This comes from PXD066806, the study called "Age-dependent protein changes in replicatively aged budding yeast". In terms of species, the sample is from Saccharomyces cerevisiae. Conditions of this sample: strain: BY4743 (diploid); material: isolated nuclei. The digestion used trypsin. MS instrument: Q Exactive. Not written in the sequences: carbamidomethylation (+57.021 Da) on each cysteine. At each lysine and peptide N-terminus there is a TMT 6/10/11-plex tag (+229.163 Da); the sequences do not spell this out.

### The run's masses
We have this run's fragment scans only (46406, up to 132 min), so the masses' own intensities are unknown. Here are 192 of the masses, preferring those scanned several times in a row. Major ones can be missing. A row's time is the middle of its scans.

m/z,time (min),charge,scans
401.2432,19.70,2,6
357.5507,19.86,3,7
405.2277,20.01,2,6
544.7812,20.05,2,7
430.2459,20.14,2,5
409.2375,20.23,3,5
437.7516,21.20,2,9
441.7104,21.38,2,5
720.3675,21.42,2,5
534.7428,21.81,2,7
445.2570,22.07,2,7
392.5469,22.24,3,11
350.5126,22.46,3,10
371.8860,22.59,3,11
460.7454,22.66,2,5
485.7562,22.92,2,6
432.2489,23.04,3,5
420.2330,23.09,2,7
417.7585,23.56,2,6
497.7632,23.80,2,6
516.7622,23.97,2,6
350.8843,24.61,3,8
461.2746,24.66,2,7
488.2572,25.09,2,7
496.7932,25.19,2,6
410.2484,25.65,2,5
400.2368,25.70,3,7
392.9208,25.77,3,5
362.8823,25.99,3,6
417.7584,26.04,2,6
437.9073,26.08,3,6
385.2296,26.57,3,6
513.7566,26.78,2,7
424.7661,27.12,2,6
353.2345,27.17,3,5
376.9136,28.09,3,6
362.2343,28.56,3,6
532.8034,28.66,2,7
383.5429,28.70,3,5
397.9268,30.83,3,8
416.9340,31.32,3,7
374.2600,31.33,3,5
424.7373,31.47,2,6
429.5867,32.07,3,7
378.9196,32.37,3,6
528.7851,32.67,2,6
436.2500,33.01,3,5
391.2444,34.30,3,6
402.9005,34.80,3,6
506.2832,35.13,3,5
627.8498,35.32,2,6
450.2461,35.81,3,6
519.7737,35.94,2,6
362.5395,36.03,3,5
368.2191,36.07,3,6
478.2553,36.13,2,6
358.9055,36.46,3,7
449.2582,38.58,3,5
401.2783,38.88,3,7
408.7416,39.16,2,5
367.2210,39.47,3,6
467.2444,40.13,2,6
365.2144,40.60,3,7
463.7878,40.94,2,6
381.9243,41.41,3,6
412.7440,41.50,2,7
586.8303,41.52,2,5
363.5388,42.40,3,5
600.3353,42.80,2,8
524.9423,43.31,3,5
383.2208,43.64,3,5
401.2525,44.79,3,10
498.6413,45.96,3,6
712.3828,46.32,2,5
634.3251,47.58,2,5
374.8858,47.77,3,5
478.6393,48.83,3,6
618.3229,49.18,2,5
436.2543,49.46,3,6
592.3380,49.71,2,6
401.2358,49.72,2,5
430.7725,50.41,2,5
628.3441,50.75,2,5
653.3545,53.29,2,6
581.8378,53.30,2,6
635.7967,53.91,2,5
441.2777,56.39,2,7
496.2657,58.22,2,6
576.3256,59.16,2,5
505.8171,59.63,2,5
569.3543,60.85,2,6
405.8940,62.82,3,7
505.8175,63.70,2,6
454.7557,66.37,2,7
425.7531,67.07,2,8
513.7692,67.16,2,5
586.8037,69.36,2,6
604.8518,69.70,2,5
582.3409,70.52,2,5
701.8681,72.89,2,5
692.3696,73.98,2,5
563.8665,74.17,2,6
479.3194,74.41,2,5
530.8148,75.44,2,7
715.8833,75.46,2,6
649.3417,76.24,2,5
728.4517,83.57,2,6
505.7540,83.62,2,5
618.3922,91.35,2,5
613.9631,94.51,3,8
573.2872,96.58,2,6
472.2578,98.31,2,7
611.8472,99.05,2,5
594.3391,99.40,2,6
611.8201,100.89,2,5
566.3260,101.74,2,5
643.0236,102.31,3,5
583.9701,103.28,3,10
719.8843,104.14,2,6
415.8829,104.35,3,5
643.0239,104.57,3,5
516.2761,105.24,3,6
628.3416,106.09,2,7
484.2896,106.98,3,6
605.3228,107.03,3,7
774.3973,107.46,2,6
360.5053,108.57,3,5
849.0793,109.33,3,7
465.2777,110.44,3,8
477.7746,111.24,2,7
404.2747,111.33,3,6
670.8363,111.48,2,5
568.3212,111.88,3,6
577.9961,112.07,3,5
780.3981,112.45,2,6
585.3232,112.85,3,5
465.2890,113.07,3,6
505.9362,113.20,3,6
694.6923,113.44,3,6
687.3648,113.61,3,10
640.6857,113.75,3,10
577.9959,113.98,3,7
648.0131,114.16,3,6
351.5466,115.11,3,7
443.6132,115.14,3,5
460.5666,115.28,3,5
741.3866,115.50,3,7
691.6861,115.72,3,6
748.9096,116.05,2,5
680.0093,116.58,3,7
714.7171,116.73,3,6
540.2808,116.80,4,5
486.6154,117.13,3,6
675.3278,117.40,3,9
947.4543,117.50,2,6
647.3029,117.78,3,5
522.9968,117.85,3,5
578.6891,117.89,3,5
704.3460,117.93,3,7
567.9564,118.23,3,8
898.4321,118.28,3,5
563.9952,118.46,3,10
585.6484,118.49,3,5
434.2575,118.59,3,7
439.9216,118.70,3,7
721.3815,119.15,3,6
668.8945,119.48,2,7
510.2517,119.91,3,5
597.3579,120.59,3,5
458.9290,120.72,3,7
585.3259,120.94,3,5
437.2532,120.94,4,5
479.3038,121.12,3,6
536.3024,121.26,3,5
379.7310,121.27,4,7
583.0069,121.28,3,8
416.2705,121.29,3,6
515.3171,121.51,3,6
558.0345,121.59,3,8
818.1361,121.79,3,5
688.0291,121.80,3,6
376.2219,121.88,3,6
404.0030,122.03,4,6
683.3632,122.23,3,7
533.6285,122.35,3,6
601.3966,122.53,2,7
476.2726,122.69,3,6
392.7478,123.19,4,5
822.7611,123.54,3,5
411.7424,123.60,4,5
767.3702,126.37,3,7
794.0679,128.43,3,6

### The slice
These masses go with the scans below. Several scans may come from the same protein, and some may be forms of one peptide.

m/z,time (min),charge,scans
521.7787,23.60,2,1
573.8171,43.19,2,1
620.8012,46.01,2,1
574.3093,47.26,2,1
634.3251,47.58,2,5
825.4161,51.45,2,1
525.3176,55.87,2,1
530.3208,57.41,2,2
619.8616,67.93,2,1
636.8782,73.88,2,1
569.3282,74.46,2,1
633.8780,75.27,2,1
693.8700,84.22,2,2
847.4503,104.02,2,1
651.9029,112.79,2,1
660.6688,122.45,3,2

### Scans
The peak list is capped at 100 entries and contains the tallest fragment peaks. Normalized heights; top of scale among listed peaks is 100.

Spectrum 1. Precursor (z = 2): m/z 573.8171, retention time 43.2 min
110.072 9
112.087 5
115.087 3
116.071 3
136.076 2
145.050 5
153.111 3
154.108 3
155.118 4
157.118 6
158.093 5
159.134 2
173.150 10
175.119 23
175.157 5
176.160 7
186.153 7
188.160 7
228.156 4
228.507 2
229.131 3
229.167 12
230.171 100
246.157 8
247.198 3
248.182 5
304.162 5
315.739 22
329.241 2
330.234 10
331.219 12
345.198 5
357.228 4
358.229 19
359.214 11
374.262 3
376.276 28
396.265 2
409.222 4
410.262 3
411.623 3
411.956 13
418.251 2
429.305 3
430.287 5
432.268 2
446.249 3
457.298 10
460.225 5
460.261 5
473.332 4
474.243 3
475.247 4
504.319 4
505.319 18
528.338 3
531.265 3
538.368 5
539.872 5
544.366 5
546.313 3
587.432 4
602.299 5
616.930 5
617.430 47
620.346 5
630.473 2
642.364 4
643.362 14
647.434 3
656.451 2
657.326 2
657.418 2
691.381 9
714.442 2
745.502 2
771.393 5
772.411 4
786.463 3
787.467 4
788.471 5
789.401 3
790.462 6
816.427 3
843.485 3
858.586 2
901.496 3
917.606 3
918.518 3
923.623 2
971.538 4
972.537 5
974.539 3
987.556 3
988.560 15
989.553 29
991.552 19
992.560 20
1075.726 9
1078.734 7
Shortlist: {"TVINGEER": 0.90}
From: Acetyl-CoA carboxylase (ACC1, Q00955)
Interpreted peaks: [(175.119, "y1"), (304.162, "y2"), (816.427, "y7"), (331.219, "b1"), (430.287, "b2"), (657.418, "b4"), (714.442, "b5"), (843.485, "b6"), (972.537, "b7"), (158.093, "y1-NH3"), (112.087, "immonium R-NH3"), (230.171, "whole tag")]

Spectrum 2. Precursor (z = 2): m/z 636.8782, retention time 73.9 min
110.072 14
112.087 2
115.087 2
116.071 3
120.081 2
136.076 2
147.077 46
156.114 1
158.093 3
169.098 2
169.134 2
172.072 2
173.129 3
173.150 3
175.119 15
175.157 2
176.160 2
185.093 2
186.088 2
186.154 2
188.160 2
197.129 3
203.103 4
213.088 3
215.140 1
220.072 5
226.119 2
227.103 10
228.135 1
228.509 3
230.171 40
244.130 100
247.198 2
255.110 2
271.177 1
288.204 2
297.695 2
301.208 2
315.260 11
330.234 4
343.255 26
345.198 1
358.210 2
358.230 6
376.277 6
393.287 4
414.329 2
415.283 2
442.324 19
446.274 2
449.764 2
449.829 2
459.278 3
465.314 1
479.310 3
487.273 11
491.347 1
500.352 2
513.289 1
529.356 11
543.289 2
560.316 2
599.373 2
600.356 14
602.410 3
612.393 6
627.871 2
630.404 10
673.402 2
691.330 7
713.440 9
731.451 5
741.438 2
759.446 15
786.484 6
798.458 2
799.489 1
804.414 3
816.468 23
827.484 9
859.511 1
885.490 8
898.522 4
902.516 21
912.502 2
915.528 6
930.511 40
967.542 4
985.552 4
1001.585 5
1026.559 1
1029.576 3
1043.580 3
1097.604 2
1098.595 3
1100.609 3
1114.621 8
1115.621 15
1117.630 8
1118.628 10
Shortlist: {"QELINASIR": 0.99}
From: Acetyl-CoA carboxylase (ACC1, Q00955)
Interpreted peaks: [(175.119, "y1"), (288.204, "y2"), (446.274, "y4"), (560.316, "y5"), (673.402, "y6"), (786.484, "y7"), (915.528, "y8"), (358.230, "b1"), (487.273, "b2"), (600.356, "b3"), (713.440, "b4"), (827.484, "b5"), (898.522, "b6"), (985.552, "b7"), (158.093, "y1-NH3"), (271.177, "y2-NH3"), (358.210, "y3-NH3"), (543.289, "y5-NH3"), (967.542, "b7-H2O"), (330.234, "a1"), (459.278, "a2"), (799.489, "a5"), (627.871, "precursor-H2O^2+"), (112.087, "immonium R-NH3"), (230.171, "whole tag")]

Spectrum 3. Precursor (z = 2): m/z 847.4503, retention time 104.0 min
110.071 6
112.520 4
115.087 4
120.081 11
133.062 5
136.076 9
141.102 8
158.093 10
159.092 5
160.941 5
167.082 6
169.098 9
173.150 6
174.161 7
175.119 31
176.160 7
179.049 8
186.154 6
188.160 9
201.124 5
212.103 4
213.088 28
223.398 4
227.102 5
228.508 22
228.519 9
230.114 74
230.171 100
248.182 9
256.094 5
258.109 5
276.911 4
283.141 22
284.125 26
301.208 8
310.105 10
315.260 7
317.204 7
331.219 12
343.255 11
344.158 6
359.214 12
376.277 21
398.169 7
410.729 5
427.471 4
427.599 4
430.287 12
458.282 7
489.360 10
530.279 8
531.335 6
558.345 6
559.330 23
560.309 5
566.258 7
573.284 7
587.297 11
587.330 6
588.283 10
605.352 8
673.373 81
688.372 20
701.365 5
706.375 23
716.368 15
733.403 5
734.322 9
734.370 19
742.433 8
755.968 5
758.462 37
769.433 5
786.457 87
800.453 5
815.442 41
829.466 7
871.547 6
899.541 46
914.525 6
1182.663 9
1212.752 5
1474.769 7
Shortlist: {"TVENLIPADPANPN": 0.99}
From: Acetyl-CoA carboxylase (ACC1, Q00955)
Interpreted peaks: [(133.062, "y1"), (230.114, "y2"), (344.158, "y3"), (331.219, "b1"), (430.287, "b2"), (559.330, "b3"), (673.373, "b4"), (786.457, "b5"), (899.541, "b6"), (1182.663, "b9"), (212.103, "y2-H2O"), (213.088, "y2-NH3"), (398.169, "y4-NH3"), (769.433, "b5-NH3"), (531.335, "a3"), (758.462, "a5"), (871.547, "a6"), (283.141, "internal PAN"), (284.125, "internal PAD"), (566.258, "internal PADPAN"), (230.171, "whole tag")]

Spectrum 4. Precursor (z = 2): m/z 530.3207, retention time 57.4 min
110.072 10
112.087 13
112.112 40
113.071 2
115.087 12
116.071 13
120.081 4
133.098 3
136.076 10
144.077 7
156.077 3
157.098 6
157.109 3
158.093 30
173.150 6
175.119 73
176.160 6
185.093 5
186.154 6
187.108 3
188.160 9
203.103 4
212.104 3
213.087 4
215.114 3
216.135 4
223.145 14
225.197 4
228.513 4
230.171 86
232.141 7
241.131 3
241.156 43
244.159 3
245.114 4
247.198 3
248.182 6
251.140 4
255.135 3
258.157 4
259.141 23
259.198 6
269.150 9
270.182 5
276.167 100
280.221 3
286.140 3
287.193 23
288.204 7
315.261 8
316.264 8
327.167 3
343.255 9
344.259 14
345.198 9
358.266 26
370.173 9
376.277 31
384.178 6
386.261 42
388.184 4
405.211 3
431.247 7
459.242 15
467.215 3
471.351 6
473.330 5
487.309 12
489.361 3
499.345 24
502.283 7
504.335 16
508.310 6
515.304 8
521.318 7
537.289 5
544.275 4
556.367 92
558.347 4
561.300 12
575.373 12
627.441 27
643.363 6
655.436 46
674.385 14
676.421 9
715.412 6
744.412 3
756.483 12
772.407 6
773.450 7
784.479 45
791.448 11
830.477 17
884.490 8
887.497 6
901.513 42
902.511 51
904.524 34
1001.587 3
Shortlist: {"GVIGVETR": 0.99}
From: Acetyl-CoA carboxylase (ACC1, Q00955)
Interpreted peaks: [(175.119, "y1"), (276.167, "y2"), (405.211, "y3"), (561.300, "y5"), (674.385, "y6"), (773.450, "y7"), (287.193, "b1"), (386.261, "b2"), (499.345, "b3"), (556.367, "b4"), (655.436, "b5"), (784.479, "b6"), (157.109, "y1-H2O"), (158.093, "y1-NH3"), (258.157, "y2-H2O"), (259.141, "y2-NH3"), (388.184, "y3-NH3"), (544.275, "y5-NH3"), (259.198, "a1"), (358.266, "a2"), (471.351, "a3"), (627.441, "a5"), (756.483, "a6"), (521.318, "precursor-H2O^2+"), (157.098, "internal GV"), (270.182, "internal VIG"), (286.140, "internal GVE"), (112.087, "immonium R-NH3"), (230.171, "whole tag")]

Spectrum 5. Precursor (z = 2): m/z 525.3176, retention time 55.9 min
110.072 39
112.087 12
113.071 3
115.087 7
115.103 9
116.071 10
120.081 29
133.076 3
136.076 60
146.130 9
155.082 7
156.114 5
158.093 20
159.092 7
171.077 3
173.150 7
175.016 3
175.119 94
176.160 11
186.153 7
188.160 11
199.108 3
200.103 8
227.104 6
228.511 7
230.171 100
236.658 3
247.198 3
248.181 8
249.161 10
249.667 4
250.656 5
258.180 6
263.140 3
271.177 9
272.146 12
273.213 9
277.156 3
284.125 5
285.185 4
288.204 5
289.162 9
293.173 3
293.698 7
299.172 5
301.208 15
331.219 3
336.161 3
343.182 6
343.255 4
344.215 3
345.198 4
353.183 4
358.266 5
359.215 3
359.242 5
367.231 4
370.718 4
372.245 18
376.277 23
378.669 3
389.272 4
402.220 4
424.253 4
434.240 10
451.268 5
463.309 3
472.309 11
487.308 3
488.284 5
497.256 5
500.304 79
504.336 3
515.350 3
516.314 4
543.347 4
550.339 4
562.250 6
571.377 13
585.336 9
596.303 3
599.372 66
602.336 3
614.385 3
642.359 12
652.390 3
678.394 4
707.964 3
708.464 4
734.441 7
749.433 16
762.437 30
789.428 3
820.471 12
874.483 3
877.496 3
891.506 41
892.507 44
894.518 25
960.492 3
Shortlist: {"AAQVYIR": 0.99}
From: Acetyl-CoA carboxylase (ACC1, Q00955)
Interpreted peaks: [(175.119, "y1"), (288.204, "y2"), (451.268, "y3"), (550.339, "y4"), (678.394, "y5"), (749.433, "y6"), (301.208, "b1"), (372.245, "b2"), (500.304, "b3"), (599.372, "b4"), (762.437, "b5"), (158.093, "y1-NH3"), (271.177, "y2-NH3"), (434.240, "y3-NH3"), (273.213, "a1"), (472.309, "a3"), (571.377, "a4"), (734.441, "a5"), (516.314, "precursor-H2O^2+"), (299.172, "internal AQV"), (112.087, "immonium R-NH3"), (136.076, "immonium Y"), (230.171, "whole tag")]

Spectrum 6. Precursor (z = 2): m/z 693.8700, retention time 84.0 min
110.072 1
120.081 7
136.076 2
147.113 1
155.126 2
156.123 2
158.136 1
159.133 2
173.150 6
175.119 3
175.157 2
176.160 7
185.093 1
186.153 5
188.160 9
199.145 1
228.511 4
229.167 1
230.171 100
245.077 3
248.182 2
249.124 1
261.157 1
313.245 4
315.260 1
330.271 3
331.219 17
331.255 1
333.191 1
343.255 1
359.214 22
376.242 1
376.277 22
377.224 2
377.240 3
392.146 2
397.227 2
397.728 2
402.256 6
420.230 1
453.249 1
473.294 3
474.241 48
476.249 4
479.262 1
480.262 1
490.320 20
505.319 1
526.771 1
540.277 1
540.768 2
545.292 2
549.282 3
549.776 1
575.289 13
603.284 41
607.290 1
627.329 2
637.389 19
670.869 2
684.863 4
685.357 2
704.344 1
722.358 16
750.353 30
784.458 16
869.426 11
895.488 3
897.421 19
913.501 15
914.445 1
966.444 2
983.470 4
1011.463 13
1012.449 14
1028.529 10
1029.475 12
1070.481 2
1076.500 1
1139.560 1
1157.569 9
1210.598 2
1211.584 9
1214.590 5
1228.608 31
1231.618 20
Shortlist: {"EDEFFNK": 0.99}
From: Acetyl-CoA carboxylase (ACC1, Q00955)
Interpreted peaks: [(376.277, "y1"), (490.320, "y2"), (637.389, "y3"), (784.458, "y4"), (913.501, "y5"), (1028.529, "y6"), (359.214, "b1"), (474.241, "b2"), (603.284, "b3"), (750.353, "b4"), (897.421, "b5"), (1011.463, "b6"), (473.294, "y2-NH3"), (895.488, "y5-H2O"), (331.219, "a1"), (575.289, "a3"), (722.358, "a4"), (869.426, "a5"), (983.470, "a6"), (684.863, "precursor-H2O^2+"), (685.357, "precursor-NH3^2+"), (245.077, "internal DE"), (392.146, "internal DEF"), (120.081, "immonium F"), (230.171, "whole tag")]

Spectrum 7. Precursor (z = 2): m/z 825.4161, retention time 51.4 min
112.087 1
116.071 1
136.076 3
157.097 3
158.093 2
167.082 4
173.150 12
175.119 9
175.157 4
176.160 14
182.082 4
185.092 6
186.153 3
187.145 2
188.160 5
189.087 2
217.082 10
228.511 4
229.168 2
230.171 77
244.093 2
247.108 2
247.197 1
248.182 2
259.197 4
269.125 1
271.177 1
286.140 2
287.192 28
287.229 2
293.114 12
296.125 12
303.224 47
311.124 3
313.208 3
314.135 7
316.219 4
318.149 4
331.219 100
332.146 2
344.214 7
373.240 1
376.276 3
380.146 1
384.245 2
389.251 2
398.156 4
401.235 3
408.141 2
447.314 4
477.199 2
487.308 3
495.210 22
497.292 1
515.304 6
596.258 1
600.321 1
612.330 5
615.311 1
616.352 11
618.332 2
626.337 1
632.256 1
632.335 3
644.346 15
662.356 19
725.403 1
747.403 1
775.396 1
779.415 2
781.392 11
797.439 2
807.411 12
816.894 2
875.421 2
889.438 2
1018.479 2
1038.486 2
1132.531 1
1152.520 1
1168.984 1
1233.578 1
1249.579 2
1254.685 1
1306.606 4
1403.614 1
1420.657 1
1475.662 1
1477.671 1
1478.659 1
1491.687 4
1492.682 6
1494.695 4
Shortlist: {"NGPNYNENETIR": 0.90}
From: Acetyl-CoA carboxylase (ACC1, Q00955)
Interpreted peaks: [(175.119, "y1"), (389.251, "y3"), (632.335, "y5"), (875.421, "y7"), (1038.486, "y8"), (1152.520, "y9"), (1249.579, "y10"), (1306.606, "y11"), (344.214, "b1"), (401.235, "b2"), (612.330, "b4"), (775.396, "b5"), (889.438, "b6"), (1018.479, "b7"), (1132.531, "b8"), (158.093, "y1-NH3"), (271.177, "y2-NH3"), (615.311, "y5-NH3"), (316.219, "a1"), (373.240, "a2"), (747.403, "a5"), (816.894, "precursor-NH3^2+"), (112.087, "immonium R-NH3"), (136.076, "immonium Y"), (230.171, "whole tag")]

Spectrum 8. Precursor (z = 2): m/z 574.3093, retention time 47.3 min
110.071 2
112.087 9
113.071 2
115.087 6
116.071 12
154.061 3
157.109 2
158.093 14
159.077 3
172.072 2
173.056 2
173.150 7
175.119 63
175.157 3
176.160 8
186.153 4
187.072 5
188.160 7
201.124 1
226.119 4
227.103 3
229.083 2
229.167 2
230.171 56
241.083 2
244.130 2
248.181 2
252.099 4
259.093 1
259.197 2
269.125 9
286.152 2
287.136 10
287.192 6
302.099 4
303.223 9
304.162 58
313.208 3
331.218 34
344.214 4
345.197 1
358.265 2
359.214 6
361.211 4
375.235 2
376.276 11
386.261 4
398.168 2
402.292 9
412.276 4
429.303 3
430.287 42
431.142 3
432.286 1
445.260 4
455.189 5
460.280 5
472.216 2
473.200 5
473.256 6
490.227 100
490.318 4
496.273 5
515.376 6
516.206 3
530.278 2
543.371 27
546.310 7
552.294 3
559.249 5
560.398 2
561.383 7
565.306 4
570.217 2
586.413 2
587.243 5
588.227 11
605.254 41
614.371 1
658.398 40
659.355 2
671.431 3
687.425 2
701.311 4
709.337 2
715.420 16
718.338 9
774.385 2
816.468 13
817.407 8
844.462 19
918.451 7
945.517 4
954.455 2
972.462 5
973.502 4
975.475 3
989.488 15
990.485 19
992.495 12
Against scan 1, this peptide measures about 0.98 Da heavier. Shared peaks include scan 1's b1, b2, y1 and y2. Moved by the same mass: that scan's b4 to 658.398, b5 to 715.420, b6 to 844.462, b7 to 973.502, y7 to 817.407.
Shortlist: {"TVIN[+0.9840]GEER": 0.99}
From: Acetyl-CoA carboxylase (ACC1, Q00955)
Interpreted peaks: [(175.119, "y1"), (304.162, "y2"), (490.227, "y4"), (605.254, "y5"), (718.338, "y6"), (817.407, "y7"), (331.218, "b1"), (430.287, "b2"), (543.371, "b3"), (658.398, "b4"), (715.420, "b5"), (844.462, "b6"), (973.502, "b7"), (157.109, "y1-H2O"), (158.093, "y1-NH3"), (286.152, "y2-H2O"), (287.136, "y2-NH3"), (472.216, "y4-H2O"), (473.200, "y4-NH3"), (587.243, "y5-H2O"), (588.227, "y5-NH3"), (701.311, "y6-NH3"), (412.276, "b2-H2O"), (303.223, "a1"), (402.292, "a2"), (515.376, "a3"), (687.425, "a5"), (816.468, "a6"), (945.517, "a7"), (565.306, "precursor-H2O^2+"), (159.077, "internal GE-CO"), (173.056, "internal N[+0.9840]G"), (187.072, "internal GE"), (241.083, "internal EE-H2O"), (259.093, "internal EE"), (302.099, "internal N[+0.9840]GE"), (431.142, "internal N[+0.9840]GEE"), (112.087, "immonium R-NH3"), (230.171, "whole tag")]

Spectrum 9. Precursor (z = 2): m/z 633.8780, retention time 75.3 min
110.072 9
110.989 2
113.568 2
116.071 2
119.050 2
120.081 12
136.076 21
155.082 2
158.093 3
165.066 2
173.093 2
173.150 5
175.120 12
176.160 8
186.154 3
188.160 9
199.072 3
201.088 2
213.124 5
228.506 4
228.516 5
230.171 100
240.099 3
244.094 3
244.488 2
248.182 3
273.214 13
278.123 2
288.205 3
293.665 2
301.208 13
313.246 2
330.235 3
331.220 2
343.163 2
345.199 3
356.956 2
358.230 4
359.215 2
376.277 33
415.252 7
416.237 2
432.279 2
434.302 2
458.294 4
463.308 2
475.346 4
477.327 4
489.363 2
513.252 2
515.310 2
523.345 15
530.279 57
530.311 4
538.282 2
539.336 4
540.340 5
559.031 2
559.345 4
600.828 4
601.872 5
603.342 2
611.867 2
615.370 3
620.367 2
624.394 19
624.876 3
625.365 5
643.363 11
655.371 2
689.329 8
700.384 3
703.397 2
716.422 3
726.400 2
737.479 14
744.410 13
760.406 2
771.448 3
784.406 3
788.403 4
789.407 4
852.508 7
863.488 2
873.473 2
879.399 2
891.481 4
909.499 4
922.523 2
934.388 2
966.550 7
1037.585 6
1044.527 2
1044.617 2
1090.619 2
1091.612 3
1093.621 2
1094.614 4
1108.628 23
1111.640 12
Shortlist: {"ANDITFK": 0.99}
From: Acetyl-CoA carboxylase (ACC1, Q00955)
Interpreted peaks: [(376.277, "y1"), (523.345, "y2"), (624.394, "y3"), (737.479, "y4"), (852.508, "y5"), (966.550, "y6"), (301.208, "b1"), (415.252, "b2"), (530.279, "b3"), (643.363, "b4"), (744.410, "b5"), (891.481, "b6"), (513.252, "b3-NH3"), (726.400, "b5-H2O"), (873.473, "b6-H2O"), (273.214, "a1"), (615.370, "a4"), (863.488, "a6"), (624.876, "precursor-H2O^2+"), (625.365, "precursor-NH3^2+"), (343.163, "internal NDI"), (120.081, "immonium F"), (230.171, "whole tag")]

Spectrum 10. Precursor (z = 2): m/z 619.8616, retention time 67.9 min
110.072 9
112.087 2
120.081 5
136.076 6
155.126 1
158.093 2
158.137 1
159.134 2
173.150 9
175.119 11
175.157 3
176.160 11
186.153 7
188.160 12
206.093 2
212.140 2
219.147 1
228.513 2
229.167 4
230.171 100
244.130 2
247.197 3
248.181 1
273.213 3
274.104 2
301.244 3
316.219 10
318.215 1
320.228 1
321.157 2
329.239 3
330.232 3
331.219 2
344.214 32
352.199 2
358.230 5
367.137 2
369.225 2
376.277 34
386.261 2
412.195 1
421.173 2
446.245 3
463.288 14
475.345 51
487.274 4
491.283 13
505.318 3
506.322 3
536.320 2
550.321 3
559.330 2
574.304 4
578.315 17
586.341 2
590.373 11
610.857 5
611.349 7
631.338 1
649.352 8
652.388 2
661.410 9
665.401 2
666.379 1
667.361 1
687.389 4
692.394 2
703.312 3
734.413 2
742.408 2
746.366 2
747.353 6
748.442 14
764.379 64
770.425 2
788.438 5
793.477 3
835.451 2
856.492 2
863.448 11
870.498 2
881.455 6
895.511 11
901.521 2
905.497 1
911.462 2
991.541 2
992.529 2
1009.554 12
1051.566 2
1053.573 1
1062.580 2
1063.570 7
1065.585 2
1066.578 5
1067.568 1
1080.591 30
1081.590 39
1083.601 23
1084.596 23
Shortlist: {"NFSADVK": 0.99}
From: Acetyl-CoA carboxylase (ACC1, Q00955)
Interpreted peaks: [(376.277, "y1"), (475.345, "y2"), (590.373, "y3"), (661.410, "y4"), (748.442, "y5"), (895.511, "y6"), (344.214, "b1"), (491.283, "b2"), (578.315, "b3"), (649.352, "b4"), (764.379, "b5"), (863.448, "b6"), (631.338, "b4-H2O"), (746.366, "b5-H2O"), (747.353, "b5-NH3"), (316.219, "a1"), (463.288, "a2"), (550.321, "a3"), (835.451, "a6"), (610.857, "precursor-H2O^2+"), (611.349, "precursor-NH3^2+"), (274.104, "internal SAD"), (421.173, "internal FSAD"), (120.081, "immonium F"), (230.171, "whole tag")]

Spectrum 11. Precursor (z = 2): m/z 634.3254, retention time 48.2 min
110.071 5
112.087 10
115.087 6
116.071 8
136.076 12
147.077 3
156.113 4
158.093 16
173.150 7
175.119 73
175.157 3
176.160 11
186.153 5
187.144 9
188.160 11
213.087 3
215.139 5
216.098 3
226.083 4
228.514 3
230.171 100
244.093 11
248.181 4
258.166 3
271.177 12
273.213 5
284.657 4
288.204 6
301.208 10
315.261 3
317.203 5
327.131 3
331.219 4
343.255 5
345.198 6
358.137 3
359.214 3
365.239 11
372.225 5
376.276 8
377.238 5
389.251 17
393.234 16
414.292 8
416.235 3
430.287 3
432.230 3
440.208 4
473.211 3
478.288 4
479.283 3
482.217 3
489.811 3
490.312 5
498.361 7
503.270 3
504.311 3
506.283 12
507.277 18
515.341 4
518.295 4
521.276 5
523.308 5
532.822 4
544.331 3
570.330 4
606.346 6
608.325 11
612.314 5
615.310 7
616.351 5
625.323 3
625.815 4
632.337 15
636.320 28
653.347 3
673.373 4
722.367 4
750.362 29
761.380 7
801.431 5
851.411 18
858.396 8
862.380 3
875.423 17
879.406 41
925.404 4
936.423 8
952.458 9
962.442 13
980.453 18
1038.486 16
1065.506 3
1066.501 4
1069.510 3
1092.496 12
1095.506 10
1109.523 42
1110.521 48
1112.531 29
Compared with scan 7, the neutral mass is about 382.18 Da lighter. Recurring here: that scan's y1, y3, y5 and y7. Moved by the same mass: that scan's b8 to 750.362 (b4 here).
Shortlist: {"YNENETIR": 0.99}
From: Acetyl-CoA carboxylase (ACC1, Q00955)
Interpreted peaks: [(175.119, "y1"), (288.204, "y2"), (389.251, "y3"), (518.295, "y4"), (632.337, "y5"), (761.380, "y6"), (875.423, "y7"), (393.234, "b1"), (507.277, "b2"), (636.320, "b3"), (750.362, "b4"), (879.406, "b5"), (980.453, "b6"), (158.093, "y1-NH3"), (271.177, "y2-NH3"), (372.225, "y3-NH3"), (615.310, "y5-NH3"), (858.396, "y7-NH3"), (862.380, "b5-NH3"), (962.442, "b6-H2O"), (365.239, "a1"), (479.283, "a2"), (608.325, "a3"), (722.367, "a4"), (851.411, "a5"), (952.458, "a6"), (625.323, "precursor-H2O^2+"), (625.815, "precursor-NH3^2+"), (358.137, "internal NEN"), (112.087, "immonium R-NH3"), (136.076, "immonium Y"), (230.171, "whole tag")]

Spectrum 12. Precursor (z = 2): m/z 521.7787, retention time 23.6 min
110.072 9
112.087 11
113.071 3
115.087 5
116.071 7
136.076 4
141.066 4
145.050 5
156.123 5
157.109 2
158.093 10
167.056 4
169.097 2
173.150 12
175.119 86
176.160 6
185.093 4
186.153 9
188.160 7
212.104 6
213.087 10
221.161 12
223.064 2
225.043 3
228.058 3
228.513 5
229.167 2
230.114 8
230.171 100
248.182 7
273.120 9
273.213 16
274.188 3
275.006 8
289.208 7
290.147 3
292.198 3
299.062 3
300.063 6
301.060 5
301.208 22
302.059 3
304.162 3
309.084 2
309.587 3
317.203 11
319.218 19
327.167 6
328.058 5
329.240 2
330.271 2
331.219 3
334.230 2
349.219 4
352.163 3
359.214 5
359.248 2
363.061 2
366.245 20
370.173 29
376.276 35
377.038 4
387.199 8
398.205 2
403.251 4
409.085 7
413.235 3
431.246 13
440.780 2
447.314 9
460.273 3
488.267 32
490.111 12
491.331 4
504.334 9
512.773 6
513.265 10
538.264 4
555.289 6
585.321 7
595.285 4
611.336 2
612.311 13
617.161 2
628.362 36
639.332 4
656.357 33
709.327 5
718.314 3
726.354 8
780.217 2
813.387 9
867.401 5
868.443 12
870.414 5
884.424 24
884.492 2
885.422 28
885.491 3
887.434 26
Shortlist: {"SNGPAPDR": 0.99}
From: Acetyl-CoA carboxylase (ACC1, Q00955)
Interpreted peaks: [(175.119, "y1"), (290.147, "y2"), (387.199, "y3"), (555.289, "y5"), (612.311, "y6"), (726.354, "y7"), (317.203, "b1"), (431.246, "b2"), (488.267, "b3"), (585.321, "b4"), (656.357, "b5"), (868.443, "b7"), (157.109, "y1-H2O"), (158.093, "y1-NH3"), (273.120, "y2-NH3"), (370.173, "y3-NH3"), (538.264, "y5-NH3"), (595.285, "y6-NH3"), (709.327, "y7-NH3"), (413.235, "b2-H2O"), (639.332, "b5-NH3"), (289.208, "a1"), (403.251, "a2"), (460.273, "a3"), (628.362, "a5"), (512.773, "precursor-H2O^2+"), (513.265, "precursor-NH3^2+"), (112.087, "immonium R-NH3"), (230.171, "whole tag")]

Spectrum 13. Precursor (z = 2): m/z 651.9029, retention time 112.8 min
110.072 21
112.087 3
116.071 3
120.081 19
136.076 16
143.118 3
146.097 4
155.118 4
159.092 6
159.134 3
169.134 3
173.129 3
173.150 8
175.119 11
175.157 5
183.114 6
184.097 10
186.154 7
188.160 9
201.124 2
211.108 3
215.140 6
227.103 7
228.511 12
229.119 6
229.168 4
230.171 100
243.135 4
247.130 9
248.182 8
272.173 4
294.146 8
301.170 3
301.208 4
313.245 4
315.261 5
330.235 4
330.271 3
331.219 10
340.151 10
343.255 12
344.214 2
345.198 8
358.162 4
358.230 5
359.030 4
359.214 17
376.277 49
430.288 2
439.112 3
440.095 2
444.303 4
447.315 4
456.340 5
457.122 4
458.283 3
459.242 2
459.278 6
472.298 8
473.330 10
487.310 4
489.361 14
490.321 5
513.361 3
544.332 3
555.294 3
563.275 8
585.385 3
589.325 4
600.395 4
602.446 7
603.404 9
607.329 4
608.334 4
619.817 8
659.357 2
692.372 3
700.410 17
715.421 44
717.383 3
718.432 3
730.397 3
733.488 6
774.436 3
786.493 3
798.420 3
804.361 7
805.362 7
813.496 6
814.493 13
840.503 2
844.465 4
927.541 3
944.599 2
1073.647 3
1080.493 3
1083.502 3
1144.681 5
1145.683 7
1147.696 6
Shortlist: {"EILDLNK": 0.95}
From: Acetyl-CoA carboxylase (ACC1, Q00955)
Interpreted peaks: [(376.277, "y1"), (490.321, "y2"), (603.404, "y3"), (718.432, "y4"), (944.599, "y6"), (359.214, "b1"), (472.298, "b2"), (585.385, "b3"), (700.410, "b4"), (813.496, "b5"), (927.541, "b6"), (814.493, "y5-NH3"), (331.219, "a1"), (444.303, "a2"), (230.171, "whole tag")]

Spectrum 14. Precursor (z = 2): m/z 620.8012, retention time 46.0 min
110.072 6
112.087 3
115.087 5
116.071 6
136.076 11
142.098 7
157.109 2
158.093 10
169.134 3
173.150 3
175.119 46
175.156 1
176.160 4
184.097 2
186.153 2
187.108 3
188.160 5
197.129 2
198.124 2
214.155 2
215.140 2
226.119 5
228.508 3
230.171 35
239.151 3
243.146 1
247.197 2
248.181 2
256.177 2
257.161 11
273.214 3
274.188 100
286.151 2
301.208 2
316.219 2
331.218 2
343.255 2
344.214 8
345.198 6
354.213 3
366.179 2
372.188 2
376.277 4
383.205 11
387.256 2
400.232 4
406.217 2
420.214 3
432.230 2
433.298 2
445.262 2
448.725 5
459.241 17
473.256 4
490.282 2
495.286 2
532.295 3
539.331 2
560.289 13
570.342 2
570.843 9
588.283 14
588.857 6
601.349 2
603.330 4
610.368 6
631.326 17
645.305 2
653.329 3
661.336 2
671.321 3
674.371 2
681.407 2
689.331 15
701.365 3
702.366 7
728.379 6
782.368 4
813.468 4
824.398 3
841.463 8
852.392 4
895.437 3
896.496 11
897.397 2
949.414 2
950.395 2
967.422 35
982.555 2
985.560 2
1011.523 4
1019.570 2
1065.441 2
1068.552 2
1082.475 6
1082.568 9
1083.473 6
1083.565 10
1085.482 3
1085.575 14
Shortlist: {"NDETYDVR": 0.99}
From: Acetyl-CoA carboxylase (ACC1, Q00955)
Interpreted peaks: [(175.119, "y1"), (274.188, "y2"), (653.329, "y5"), (782.368, "y6"), (897.397, "y7"), (344.214, "b1"), (459.241, "b2"), (588.283, "b3"), (689.331, "b4"), (852.392, "b5"), (967.422, "b6"), (157.109, "y1-H2O"), (158.093, "y1-NH3"), (256.177, "y2-H2O"), (257.161, "y2-NH3"), (372.188, "y3-NH3"), (671.321, "b4-H2O"), (949.414, "b6-H2O"), (950.395, "b6-NH3"), (316.219, "a1"), (560.289, "a3"), (661.336, "a4"), (824.398, "a5"), (112.087, "immonium R-NH3"), (136.076, "immonium Y"), (230.171, "whole tag")]

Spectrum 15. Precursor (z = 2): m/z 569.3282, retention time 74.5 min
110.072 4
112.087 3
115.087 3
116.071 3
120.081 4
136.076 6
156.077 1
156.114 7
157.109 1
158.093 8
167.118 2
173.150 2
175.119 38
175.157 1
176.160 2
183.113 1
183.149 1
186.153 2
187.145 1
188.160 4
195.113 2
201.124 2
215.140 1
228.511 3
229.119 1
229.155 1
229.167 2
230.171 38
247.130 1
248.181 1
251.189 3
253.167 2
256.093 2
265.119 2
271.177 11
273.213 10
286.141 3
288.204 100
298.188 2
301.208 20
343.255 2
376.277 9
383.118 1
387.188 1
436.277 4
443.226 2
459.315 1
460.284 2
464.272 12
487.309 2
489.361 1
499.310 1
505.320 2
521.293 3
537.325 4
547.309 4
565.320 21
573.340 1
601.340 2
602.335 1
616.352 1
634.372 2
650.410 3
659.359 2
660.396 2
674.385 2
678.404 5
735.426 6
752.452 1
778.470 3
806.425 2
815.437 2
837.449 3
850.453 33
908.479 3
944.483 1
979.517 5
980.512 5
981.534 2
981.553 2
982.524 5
Shortlist: {"AYTIGDIR": 0.99}
From: Acetyl-CoA carboxylase (ACC1, Q00955)
Interpreted peaks: [(175.119, "y1"), (288.204, "y2"), (573.340, "y5"), (674.385, "y6"), (837.449, "y7"), (301.208, "b1"), (464.272, "b2"), (565.320, "b3"), (678.404, "b4"), (735.426, "b5"), (850.453, "b6"), (157.109, "y1-H2O"), (158.093, "y1-NH3"), (271.177, "y2-NH3"), (443.226, "y4-NH3"), (547.309, "b3-H2O"), (660.396, "b4-H2O"), (273.213, "a1"), (436.277, "a2"), (537.325, "a3"), (650.410, "a4"), (187.145, "internal TI-CO"), (201.124, "internal DI-CO"), (215.140, "internal TI"), (229.119, "internal DI"), (265.119, "internal YT"), (286.141, "internal IGD"), (387.188, "internal TIGD"), (112.087, "immonium R-NH3"), (136.076, "immonium Y"), (230.171, "whole tag")]

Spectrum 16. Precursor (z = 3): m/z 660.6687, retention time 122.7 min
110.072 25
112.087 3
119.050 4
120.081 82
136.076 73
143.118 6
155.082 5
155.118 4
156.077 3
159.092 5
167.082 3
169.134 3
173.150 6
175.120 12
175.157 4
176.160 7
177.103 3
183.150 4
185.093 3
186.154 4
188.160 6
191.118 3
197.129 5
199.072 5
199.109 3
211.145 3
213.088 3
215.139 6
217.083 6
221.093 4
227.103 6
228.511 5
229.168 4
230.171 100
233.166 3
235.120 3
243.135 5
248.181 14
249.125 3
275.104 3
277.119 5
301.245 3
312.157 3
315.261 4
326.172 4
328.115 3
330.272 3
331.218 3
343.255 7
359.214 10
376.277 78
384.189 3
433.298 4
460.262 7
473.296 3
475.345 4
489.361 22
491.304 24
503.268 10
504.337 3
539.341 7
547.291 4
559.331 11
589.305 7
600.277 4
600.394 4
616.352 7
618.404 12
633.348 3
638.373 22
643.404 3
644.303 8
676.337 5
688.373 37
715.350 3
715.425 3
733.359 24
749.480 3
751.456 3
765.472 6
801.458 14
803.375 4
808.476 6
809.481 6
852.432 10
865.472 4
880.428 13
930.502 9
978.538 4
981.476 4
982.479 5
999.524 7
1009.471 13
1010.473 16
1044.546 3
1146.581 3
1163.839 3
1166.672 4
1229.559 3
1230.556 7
Shortlist: {"ETESGFEYGLFDK": 0.99}
From: Acetyl-CoA carboxylase (ACC1, Q00955)
Interpreted peaks: [(376.277, "y1"), (491.304, "y2"), (638.373, "y3"), (751.456, "y4"), (808.476, "y5"), (359.214, "b1"), (460.262, "b2"), (589.305, "b3"), (676.337, "b4"), (733.359, "b5"), (880.428, "b6"), (1009.471, "b7"), (1229.559, "b9"), (473.296, "y2-H2O"), (715.350, "b5-H2O"), (331.218, "a1"), (852.432, "a6"), (981.476, "a7"), (120.081, "immonium F"), (136.076, "immonium Y"), (230.171, "whole tag"), (809.481, "y5 isotope"), (982.479, "a7 isotope"), (1010.473, "b7 isotope")]

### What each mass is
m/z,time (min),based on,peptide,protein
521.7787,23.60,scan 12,SNGPAPDR,ACC1
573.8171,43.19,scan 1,TVINGEER,ACC1
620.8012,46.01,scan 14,NDETYDVR,ACC1
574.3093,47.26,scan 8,TVIN[+0.9840]GEER,ACC1
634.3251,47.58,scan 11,YNENETIR,ACC1
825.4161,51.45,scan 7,NGPNYNENETIR,ACC1
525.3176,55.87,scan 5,AAQVYIR,ACC1
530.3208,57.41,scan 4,GVIGVETR,ACC1
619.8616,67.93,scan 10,NFSADVK,ACC1
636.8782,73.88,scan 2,QELINASIR,ACC1
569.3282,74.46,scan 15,AYTIGDIR,ACC1
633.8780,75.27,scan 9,ANDITFK,ACC1
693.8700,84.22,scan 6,EDEFFNK,ACC1
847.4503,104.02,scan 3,TVENLIPADPANPN,ACC1
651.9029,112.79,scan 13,EILDLNK,ACC1
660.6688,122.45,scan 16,ETESGFEYGLFDK,ACC1

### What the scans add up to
- Scans 1, 2, 3, 4, 5, 6, 7, 8, 9, 10, 11, 12, 13, 14, 15 and 16: 15 peptides of Acetyl-CoA carboxylase (ACC1, Q00955). These scans cover residues 1101-1107, 1112-1119, 1204-1211, 1244-1259, 1279-1290, 1525-1531, 1586-1592, 1600-1606, 1680-1687, 1837-1844, 1851-1863 and 1890-1911 of its 2233 residues.